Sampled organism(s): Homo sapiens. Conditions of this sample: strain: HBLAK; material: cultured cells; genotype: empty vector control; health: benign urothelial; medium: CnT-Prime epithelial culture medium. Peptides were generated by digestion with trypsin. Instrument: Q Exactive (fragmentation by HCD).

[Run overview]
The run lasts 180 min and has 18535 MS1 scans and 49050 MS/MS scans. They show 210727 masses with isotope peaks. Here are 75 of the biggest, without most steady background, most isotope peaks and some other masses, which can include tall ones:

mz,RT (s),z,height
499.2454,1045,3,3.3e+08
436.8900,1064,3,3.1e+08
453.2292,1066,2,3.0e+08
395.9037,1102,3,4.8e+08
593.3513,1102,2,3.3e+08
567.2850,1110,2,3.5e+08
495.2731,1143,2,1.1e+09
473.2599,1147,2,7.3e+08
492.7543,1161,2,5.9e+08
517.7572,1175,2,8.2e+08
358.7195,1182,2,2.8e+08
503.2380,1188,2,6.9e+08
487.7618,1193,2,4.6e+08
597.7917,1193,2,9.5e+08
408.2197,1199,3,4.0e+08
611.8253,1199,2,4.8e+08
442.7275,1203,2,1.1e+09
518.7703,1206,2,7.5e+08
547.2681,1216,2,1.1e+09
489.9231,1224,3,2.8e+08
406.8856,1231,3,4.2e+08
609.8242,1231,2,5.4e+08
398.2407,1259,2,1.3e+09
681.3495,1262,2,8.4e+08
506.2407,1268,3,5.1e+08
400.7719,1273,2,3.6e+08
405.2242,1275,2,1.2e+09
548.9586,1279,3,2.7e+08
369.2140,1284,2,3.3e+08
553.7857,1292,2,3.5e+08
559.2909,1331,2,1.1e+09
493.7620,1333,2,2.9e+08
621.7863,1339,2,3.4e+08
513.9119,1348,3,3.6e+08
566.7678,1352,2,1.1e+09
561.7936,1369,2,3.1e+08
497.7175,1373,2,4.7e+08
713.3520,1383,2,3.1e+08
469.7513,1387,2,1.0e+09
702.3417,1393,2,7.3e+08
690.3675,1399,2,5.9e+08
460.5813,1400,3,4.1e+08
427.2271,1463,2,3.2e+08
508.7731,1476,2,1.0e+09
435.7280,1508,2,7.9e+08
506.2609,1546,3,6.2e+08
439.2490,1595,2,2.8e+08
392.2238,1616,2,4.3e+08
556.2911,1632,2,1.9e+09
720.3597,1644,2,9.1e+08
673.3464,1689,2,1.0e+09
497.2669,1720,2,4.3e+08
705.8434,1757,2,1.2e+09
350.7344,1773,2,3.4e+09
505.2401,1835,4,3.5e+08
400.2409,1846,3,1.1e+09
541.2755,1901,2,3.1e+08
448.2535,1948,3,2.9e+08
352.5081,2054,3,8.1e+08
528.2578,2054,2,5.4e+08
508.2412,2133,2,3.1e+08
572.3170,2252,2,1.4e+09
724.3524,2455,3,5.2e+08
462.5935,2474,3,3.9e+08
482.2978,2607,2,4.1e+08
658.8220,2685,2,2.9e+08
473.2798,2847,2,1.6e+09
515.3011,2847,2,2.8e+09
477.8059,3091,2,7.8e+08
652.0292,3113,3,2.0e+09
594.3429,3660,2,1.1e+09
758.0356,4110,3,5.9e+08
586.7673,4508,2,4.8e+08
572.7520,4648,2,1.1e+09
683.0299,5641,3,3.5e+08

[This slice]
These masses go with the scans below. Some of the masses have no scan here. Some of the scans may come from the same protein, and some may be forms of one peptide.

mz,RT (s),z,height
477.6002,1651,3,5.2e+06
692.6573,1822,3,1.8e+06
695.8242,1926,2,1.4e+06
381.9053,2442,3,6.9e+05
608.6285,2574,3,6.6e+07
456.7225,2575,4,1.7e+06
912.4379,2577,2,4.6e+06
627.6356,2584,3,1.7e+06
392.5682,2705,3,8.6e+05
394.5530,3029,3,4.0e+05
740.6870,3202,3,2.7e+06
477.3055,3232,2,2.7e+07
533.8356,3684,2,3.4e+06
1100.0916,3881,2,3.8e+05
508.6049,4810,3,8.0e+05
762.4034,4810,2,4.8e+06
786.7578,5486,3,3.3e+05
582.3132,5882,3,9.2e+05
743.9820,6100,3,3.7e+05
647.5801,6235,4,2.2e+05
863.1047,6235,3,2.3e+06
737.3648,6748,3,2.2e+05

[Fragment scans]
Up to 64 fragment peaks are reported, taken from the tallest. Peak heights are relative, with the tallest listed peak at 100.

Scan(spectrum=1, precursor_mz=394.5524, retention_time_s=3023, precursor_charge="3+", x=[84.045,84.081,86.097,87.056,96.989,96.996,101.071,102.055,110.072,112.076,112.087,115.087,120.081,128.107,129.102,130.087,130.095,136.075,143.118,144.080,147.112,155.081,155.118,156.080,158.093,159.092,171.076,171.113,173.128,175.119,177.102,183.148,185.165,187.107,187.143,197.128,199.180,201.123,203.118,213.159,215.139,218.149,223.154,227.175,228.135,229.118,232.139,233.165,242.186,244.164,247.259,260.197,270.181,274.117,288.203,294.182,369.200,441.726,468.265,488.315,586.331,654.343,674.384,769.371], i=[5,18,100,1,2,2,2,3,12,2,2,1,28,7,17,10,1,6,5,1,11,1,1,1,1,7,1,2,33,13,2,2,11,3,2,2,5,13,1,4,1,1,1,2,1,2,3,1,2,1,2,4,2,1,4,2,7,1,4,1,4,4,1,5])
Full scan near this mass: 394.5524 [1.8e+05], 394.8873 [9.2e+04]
Explained peaks: 175.119 is y1, 232.139 is y2, 369.200 is y3, 468.265 is y4, 654.343 is y5, 769.371 is y6, 441.726 is y7++, 201.123 is b2, 158.093 is y1-NH3, 173.128 is a2, 185.165 is int LV-CO, 213.159 is int LV, 229.118 is int LD, 86.097 is imm L/I, 110.072 is imm H, 112.087 is imm R-NH3, 159.092 is imm W
What it could be:
- SLVLDWVHGR 99%

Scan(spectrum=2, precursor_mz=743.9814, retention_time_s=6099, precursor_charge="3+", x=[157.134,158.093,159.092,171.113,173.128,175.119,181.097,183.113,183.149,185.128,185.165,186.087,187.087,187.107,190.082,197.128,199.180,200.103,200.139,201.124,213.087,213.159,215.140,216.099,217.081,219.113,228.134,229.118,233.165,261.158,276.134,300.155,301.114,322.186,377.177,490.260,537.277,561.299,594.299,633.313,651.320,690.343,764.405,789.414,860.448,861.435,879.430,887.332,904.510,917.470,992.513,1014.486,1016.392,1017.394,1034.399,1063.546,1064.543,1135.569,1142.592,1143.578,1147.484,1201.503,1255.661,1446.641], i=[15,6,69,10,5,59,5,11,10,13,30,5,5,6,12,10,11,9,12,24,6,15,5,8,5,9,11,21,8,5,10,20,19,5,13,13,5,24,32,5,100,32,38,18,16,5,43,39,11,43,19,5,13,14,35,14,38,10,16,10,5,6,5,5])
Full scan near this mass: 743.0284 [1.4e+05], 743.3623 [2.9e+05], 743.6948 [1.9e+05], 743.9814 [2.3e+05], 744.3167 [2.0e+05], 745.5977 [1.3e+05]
Explained peaks: 175.119 is y1, 377.177 is y3, 490.260 is y4, 561.299 is y5, 690.343 is y6, 789.414 is y7, 860.448 is y8, 917.470 is y9, 1064.543 is y10, 1135.569 is y11, 301.114 is b2, 158.093 is y1-NH3, 228.134 is int GAV, 276.134 is int AFG, 300.155 is int AVE, 159.092 is imm W
What it could be:
- (cam)-DQGSC(cam)GSC(cam)WAFGAVEAISDR 65%

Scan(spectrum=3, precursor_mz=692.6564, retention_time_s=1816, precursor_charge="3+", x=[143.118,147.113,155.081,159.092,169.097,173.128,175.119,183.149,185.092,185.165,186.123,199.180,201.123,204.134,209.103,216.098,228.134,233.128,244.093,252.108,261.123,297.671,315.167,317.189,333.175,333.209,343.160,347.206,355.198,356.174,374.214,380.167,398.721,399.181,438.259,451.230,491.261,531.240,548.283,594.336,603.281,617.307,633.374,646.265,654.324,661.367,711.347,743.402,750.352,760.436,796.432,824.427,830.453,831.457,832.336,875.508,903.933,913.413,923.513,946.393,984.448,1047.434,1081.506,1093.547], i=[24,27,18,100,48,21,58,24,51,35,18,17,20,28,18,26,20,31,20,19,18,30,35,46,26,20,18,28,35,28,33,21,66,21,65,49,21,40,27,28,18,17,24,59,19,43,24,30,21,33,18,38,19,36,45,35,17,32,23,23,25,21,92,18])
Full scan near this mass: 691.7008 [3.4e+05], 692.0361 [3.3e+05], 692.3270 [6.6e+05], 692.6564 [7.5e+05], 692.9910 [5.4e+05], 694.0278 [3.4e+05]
Explained peaks: 175.119 is y1, 491.261 is y4, 548.283 is y5, 661.367 is y6
What it could be:
- DGGGEVSSQGPEDSLLGTQSR 60%

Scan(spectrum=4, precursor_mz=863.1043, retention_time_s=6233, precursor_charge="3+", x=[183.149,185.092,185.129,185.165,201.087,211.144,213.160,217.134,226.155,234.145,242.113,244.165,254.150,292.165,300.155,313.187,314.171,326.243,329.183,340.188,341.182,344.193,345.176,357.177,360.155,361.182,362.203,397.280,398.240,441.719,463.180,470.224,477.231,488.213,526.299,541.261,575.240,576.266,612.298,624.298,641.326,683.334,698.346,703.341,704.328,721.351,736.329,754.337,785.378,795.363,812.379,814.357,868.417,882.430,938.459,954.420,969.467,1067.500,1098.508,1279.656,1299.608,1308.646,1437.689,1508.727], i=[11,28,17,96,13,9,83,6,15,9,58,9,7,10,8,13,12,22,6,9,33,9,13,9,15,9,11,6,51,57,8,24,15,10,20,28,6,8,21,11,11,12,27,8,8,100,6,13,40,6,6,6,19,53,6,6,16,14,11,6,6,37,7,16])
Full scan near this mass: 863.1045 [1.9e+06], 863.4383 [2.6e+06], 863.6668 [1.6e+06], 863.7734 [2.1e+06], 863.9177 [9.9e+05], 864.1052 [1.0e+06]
Explained peaks: 234.145 is y2, 362.203 is y3, 477.231 is y4, 624.298 is y5, 721.351 is y6, 361.182 is y6++, 868.417 is y7, 969.467 is y8, 1098.508 is y9, 1308.646 is y11, 1437.689 is y12, 1508.727 is y13, 213.160 is b2, 326.243 is b3, 397.280 is b4, 1279.656 is b11, 344.193 is y3-H2O, 345.176 is y3-NH3, 703.341 is y6-H2O, 704.328 is y6-NH3, 185.165 is a2, 183.149 is int PL-CO, 185.129 is int LA, 201.087 is int AE, 211.144 is int PL, 292.165 is int YK, 314.171 is int LAE, 329.183 is int KAE, 340.188 is int EPL, 360.155 is int PFD, 463.180 is int AEFD, 488.213 is int PFDQ
What it could be:
- VILAEFDYKAEPLETFPFDQSK 99%

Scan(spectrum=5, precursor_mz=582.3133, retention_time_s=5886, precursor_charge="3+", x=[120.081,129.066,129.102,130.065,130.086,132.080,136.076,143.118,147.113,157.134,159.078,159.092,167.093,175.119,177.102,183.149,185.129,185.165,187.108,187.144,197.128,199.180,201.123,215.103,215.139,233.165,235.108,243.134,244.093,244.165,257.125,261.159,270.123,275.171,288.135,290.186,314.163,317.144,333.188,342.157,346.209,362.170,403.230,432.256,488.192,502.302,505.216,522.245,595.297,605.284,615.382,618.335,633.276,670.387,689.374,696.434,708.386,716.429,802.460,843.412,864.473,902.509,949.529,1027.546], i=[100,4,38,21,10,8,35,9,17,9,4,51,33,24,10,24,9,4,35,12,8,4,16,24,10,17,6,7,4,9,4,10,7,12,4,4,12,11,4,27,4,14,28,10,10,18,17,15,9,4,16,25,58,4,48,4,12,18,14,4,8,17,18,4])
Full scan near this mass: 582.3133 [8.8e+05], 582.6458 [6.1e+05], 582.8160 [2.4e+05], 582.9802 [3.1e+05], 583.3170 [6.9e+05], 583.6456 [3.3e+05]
Explained peaks: 147.113 is y1, 275.171 is y3, 346.209 is y4, 403.230 is y5, 502.302 is y6, 615.382 is y7, 716.429 is y8, 902.509 is y9, 342.157 is b2, 505.216 is b3, 633.276 is b4, 317.144 is b4++, 843.412 is b6, 129.102 is y1-H2O, 130.086 is y1-NH3, 201.123 is y2-NH3, 167.093 is a1, 314.163 is a2, 605.284 is a4, 129.066 is int GA, 187.144 is int TL-CO, 197.128 is int TL-H2O, 215.139 is int TL, 257.125 is int GAGA, 270.123 is int WT-H2O, 288.135 is int WT, 120.081 is imm F, 136.076 is imm Y, 159.092 is imm W
What it could be:
- (cam)-HFYQPIWTLVGAGAK 70%
- H(cam)FYQPIWTLVGAGAK 5%

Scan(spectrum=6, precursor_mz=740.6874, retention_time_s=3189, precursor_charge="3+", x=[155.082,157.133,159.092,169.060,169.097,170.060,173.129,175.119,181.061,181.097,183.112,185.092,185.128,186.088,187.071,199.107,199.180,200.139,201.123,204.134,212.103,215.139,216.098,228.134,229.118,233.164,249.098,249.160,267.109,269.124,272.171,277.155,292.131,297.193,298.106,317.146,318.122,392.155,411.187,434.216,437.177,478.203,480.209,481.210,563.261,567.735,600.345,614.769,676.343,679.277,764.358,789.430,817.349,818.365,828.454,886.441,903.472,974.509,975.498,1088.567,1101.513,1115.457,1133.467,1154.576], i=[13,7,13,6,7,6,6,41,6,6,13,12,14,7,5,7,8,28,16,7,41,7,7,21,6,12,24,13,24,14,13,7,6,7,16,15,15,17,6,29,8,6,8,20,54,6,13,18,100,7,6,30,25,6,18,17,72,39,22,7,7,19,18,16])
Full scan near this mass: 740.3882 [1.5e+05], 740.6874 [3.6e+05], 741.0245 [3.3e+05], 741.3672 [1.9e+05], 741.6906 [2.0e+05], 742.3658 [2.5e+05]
Explained peaks: 175.119 is y1, 434.216 is y3, 563.261 is y4, 676.343 is y5, 789.430 is y6, 903.472 is y7, 974.509 is y8, 187.071 is b2, 1133.467 is b11, 318.122 is y2-NH3, 886.441 is y7-NH3, 169.060 is b2-H2O, 437.177 is b5-H2O, 1115.457 is b11-H2O, 614.769 is b12-H2O++, 216.098 is a3, 155.082 is int GP, 157.133 is int LA-CO, 185.128 is int LA, 186.088 is int AN, 200.139 is int NL-CO, 201.123 is int EV-CO, 212.103 is int PN, 228.134 is int NL, 229.118 is int EV, 249.098 is int EH-H2O, 267.109 is int EH, 269.124 is int GPN, 478.203 is int NPEH, 679.277 is int PEHNSN
What it could be:
- EGGPNPEHNSNLANILEVC(cam)R 90%

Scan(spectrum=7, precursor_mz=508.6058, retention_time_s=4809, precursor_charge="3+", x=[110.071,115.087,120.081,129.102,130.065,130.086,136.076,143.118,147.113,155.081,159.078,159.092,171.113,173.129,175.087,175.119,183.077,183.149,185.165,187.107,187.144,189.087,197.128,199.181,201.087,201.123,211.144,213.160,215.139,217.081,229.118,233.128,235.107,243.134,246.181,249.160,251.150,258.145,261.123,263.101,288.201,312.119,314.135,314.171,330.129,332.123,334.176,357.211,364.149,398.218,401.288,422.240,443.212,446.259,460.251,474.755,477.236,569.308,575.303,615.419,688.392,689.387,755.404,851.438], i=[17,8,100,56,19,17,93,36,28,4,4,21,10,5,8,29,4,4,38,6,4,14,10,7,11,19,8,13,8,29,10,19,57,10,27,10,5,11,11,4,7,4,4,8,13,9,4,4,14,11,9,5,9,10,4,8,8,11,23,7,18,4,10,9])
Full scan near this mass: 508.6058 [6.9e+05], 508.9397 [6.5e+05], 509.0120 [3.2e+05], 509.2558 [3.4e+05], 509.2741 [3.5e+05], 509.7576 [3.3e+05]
Explained peaks: 147.113 is y1, 246.181 is y2, 446.259 is y4, 575.303 is y5, 688.392 is y6, 474.755 is y8++, 213.160 is b2, 129.102 is y1-H2O, 130.086 is y1-NH3, 357.211 is y3-H2O, 185.165 is a2, 312.119 is int EAE-H2O, 314.171 is int IEA, 330.129 is int EAE, 364.149 is int SEF, 443.212 is int IEAE, 477.236 is int YIEA, 120.081 is imm F, 136.076 is imm Y
What it could be:
- LVSEFPYIEAEVK 99%

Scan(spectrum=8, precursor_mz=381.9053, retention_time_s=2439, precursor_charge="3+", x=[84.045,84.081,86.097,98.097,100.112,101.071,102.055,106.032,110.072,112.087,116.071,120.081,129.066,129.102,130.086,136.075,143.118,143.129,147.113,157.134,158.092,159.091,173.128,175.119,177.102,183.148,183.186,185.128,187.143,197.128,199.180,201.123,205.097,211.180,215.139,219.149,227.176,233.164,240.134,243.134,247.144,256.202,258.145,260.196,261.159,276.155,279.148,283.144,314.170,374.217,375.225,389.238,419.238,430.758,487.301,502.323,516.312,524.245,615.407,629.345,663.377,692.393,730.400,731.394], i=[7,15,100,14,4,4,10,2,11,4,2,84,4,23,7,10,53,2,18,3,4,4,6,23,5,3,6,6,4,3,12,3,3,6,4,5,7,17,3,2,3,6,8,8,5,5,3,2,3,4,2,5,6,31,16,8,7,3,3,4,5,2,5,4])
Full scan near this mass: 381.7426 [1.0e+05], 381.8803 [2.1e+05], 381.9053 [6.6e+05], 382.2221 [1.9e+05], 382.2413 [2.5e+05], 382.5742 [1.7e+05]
Explained peaks: 147.113 is y1, 260.196 is y2, 187.143 is y3++, 502.323 is y4, 430.758 is y8++, 185.128 is b2, 129.102 is y1-H2O, 130.086 is y1-NH3, 157.134 is a2, 256.202 is a3, 240.134 is int VAS-H2O, 258.145 is int VAS, 84.045 is imm E-H2O, 84.081 is imm K-NH3, 86.097 is imm L/I, 102.055 is imm E
What it could be:
- LAVASVTEILK 98%

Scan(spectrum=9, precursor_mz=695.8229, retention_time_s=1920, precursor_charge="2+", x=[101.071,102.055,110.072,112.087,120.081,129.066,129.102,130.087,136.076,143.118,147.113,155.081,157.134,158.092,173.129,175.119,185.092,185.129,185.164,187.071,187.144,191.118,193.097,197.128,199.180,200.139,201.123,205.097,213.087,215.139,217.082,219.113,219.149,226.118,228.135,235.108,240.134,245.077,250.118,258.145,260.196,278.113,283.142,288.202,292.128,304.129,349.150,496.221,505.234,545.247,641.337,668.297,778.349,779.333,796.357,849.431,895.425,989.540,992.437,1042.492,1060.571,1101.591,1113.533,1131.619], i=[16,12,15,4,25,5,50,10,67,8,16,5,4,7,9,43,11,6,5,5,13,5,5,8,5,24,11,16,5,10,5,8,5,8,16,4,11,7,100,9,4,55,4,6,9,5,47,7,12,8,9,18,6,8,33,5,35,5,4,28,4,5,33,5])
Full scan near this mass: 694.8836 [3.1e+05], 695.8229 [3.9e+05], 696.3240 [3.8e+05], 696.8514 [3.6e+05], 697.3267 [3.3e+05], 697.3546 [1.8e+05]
Explained peaks: none
What it could be: unknown

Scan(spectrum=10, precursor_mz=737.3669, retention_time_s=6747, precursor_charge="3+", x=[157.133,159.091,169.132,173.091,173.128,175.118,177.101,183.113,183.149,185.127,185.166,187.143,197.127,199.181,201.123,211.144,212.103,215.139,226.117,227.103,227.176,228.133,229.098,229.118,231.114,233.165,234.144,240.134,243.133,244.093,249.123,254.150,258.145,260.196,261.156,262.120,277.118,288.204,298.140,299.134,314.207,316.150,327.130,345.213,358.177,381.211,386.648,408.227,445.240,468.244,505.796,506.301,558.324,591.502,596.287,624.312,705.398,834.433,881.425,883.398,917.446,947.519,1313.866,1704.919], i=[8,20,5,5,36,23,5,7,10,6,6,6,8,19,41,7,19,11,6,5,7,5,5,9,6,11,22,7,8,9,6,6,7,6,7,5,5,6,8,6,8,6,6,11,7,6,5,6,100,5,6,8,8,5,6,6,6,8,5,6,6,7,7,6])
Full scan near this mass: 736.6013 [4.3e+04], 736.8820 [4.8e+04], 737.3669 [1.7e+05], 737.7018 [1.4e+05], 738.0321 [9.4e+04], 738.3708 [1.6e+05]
Explained peaks: 234.144 is y2, 445.240 is y4, 558.324 is y5, 705.398 is y6, 834.433 is y7, 947.519 is y8, 229.118 is b2, 316.150 is b3, 624.312 is y11-H2O++, 298.140 is b3-H2O, 468.244 is b5-H2O, 201.123 is a2, 240.134 is int SLG-H2O, 258.145 is int SLG, 299.134 is int PNS
What it could be:
- LDSLGLC(cam)SVSC(cam)ALEFIPNSK 90%

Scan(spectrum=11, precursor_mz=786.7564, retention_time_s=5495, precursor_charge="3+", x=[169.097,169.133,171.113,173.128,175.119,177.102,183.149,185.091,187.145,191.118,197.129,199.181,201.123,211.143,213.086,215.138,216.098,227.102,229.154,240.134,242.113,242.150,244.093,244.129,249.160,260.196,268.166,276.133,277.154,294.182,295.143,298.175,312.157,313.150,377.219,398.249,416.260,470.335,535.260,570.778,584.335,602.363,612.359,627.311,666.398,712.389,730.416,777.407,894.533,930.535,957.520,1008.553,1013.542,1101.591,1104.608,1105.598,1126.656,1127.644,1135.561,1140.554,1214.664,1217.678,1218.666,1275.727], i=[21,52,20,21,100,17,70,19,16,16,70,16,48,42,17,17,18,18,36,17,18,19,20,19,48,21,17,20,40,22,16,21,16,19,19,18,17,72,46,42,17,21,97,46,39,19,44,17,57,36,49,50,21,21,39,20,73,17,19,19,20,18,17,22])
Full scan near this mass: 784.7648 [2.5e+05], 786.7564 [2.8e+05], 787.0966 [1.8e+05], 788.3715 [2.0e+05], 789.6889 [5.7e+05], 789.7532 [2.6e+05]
Explained peaks: 175.119 is y1, 602.363 is y6, 730.416 is y7, 930.535 is y9, 1126.656 is y11, 612.359 is y12++, 211.143 is b2, 268.166 is b3, 1135.561 is b12, 777.407 is b8-H2O, 183.149 is a2, 244.093 is int DGA, 244.129 is int AAT, 294.182 is int PPV, 298.175 is int PSL
What it could be:
- LPGTEPSLPDGAPPVTVQAATLAR 90%

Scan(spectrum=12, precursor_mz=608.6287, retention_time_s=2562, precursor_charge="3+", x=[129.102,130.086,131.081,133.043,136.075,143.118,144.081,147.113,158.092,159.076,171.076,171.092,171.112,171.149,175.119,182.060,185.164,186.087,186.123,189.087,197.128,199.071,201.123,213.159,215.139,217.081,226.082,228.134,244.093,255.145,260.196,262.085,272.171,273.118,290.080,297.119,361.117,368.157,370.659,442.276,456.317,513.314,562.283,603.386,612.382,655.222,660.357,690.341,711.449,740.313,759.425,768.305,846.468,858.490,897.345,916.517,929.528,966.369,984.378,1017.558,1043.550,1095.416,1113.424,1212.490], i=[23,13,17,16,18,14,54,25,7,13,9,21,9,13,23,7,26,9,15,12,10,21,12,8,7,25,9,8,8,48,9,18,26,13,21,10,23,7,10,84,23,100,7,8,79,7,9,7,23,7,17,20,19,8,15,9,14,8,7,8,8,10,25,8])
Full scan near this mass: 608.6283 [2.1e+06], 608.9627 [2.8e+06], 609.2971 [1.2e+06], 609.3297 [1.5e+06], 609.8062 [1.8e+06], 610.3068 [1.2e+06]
Explained peaks: 175.119 is y1, 272.171 is y2, 442.276 is y4, 513.314 is y5, 612.382 is y6, 711.449 is y7, 186.087 is b2, 655.222 is b6, 768.305 is b7, 897.345 is b8, 984.378 is b9, 1113.424 is b10, 1212.490 is b11, 255.145 is y2-NH3, 966.369 is b9-H2O, 1095.416 is b10-H2O, 158.092 is a2, 273.118 is a3, 740.313 is a7, 143.118 is int GI-CO, 171.112 is int GI, 189.087 is int ES-CO, 199.071 is int ES-H2O, 217.081 is int ES, 228.134 is int VAG, 244.093 is int QD, 133.043 is imm C(cam)
What it could be:
- GQDHC(cam)GIESEVVAGIPR 99%

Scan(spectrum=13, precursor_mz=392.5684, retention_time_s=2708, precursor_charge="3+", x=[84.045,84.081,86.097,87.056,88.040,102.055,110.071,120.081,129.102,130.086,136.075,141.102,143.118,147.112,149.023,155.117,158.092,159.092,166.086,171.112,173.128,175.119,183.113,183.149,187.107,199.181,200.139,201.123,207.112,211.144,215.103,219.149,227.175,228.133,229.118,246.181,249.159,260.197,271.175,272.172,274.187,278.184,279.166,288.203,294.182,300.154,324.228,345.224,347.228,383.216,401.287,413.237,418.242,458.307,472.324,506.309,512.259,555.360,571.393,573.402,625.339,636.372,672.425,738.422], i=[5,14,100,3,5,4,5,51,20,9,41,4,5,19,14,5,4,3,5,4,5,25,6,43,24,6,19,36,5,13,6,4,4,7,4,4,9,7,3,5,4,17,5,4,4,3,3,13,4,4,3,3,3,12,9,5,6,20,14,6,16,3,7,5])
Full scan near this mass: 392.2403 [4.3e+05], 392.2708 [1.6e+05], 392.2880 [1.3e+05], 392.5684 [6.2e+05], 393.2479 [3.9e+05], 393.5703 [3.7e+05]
Explained peaks: 175.119 is y1, 383.216 is y3, 512.259 is y4, 625.339 is y5, 738.422 is y6, 418.242 is y7++, 279.166 is y7+++, 228.133 is b2, 158.092 is y1-NH3, 87.056 is a1, 200.139 is a2, 324.228 is int LIP, 84.045 is imm E-H2O, 86.097 is imm L/I, 102.055 is imm E, 110.071 is imm H
What it could be:
- NLIPILEAHR 99%

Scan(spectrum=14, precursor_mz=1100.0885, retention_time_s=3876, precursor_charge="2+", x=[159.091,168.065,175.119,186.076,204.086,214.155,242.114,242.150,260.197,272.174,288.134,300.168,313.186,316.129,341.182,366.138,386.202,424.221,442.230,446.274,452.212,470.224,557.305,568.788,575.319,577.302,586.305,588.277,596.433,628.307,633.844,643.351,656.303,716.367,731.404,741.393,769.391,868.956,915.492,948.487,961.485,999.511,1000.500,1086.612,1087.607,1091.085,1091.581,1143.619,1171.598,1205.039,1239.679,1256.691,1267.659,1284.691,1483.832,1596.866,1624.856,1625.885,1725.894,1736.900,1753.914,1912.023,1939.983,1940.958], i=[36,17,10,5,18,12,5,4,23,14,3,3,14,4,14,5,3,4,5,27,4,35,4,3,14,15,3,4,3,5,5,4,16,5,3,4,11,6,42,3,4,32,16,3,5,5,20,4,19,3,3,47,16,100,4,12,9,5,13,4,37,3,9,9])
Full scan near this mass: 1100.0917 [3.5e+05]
Explained peaks: 260.197 is y2, 446.274 is y3, 575.319 is y4, 731.404 is y6, 915.492 is y8, 643.351 is y12++, 1483.832 is y14, 242.150 is b2, 716.367 is b7, 1171.598 is b12, 586.305 is b12++, 1284.691 is b13, 1624.856 is b17, 1753.914 is b18, 1939.983 is b19, 557.305 is y4-H2O, 577.302 is b12-H2O++, 1267.659 is b13-NH3, 633.844 is b13-H2O++, 1736.900 is b18-NH3, 868.956 is b18-NH3++, 961.485 is b19-H2O++, 214.155 is a2, 1256.691 is a13, 1596.866 is a17, 1091.085 is precursor-H2O++, 1091.581 is precursor-NH3++, 242.114 is int PSG, 272.174 is int WI-CO, 288.134 is int EW-CO, 300.168 is int WI, 316.129 is int EW, 341.182 is int PSGV, 470.224 is int PSGVE, 656.303 is int PSGVEW, 159.091 is imm W
What it could be:
- QLSSSGRPTASVIPSGVEWIK 90%

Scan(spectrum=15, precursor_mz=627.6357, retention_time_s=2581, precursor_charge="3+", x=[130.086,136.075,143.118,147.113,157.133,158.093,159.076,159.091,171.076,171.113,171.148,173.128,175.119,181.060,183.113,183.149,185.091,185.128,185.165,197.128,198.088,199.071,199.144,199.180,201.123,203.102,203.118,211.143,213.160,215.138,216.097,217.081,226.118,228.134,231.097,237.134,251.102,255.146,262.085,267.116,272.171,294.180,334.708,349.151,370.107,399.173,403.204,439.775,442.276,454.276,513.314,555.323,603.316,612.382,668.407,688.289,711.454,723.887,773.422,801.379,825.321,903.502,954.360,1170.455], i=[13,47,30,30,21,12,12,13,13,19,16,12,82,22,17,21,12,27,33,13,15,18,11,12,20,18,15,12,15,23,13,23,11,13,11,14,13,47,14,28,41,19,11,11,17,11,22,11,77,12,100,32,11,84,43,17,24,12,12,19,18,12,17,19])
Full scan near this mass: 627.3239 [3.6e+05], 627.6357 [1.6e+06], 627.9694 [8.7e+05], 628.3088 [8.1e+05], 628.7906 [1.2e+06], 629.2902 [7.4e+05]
Relative to scan 12, the neutral mass is about 57.02 Da heavier. Shared peaks include scan 12's y1, y2, y4, y5, y6 and y7. Shifted by that mass: that scan's b7 to 825.321, b10 to 1170.455.
Explained peaks: 175.119 is y1, 272.171 is y2, 442.276 is y4, 513.314 is y5, 612.382 is y6, 711.454 is y7, 825.321 is b7, 1170.455 is b10, 158.093 is y1-NH3, 255.146 is y2-NH3, 228.134 is int VAG
What it could be:
- (cam)-GQDHC(cam)GIESEVVAGIPR 60%
- GQDH(cam)C(cam)GIESEVVAGIPR 10%

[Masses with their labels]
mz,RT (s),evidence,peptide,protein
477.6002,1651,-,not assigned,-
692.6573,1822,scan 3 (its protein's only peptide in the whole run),DGGGEVSSQGPEDSLLGTQSR (uncertain),"GMIP, if the peptide is right (rests on one peptide)"
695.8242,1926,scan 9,not assigned,-
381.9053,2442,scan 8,LAVASVTEILK,DNAJC13
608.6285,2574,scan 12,GQDHC(cam)GIESEVVAGIPR,CTSB
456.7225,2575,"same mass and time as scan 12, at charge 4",GQDHC(cam)GIESEVVAGIPR,CTSB
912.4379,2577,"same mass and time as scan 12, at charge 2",GQDHC(cam)GIESEVVAGIPR,CTSB
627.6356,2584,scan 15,(cam)-GQDHC(cam)GIESEVVAGIPR (uncertain),"CTSB, if the peptide is right"
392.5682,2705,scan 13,NLIPILEAHR,DOCK6
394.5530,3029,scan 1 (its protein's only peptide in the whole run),SLVLDWVHGR,WDR81 (rests on one peptide)
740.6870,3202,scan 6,EGGPNPEHNSNLANILEVC(cam)R,TACO1
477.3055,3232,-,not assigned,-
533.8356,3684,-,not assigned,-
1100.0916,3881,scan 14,QLSSSGRPTASVIPSGVEWIK,SQOR
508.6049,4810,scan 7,LVSEFPYIEAEVK,GPD2
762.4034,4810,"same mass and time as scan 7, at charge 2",LVSEFPYIEAEVK,GPD2
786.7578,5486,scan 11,LPGTEPSLPDGAPPVTVQAATLAR,DOCK6
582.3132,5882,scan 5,(cam)-HFYQPIWTLVGAGAK (uncertain),"SQOR, if the peptide is right"
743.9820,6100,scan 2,(cam)-DQGSC(cam)GSC(cam)WAFGAVEAISDR (uncertain),"CTSB, if the peptide is right"
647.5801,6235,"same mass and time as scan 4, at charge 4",VILAEFDYKAEPLETFPFDQSK,SQOR
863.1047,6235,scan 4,VILAEFDYKAEPLETFPFDQSK,SQOR
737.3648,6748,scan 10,LDSLGLC(cam)SVSC(cam)ALEFIPNSK,TACO1

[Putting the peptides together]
- Scans 4 and 14: 2 peptides of Sulfide:quinone oxidoreductase, mitochondrial (SQOR, Q9Y6N5). These scans cover residues 95-115 and 388-409 of its 450 residues. Scan 5 may belong here too.
- Scans 6 and 10: 2 peptides of Translational activator of cytochrome c oxidase 1 (TACO1, Q9BSH4). These scans cover residues 94-113 and 246-265 of its 297 residues.
- Scans 11 and 13: 2 peptides of Dedicator of cytokinesis protein 6 (DOCK6, Q96HP0). These scans cover residues 842-865 and 1709-1718 of its 2047 residues.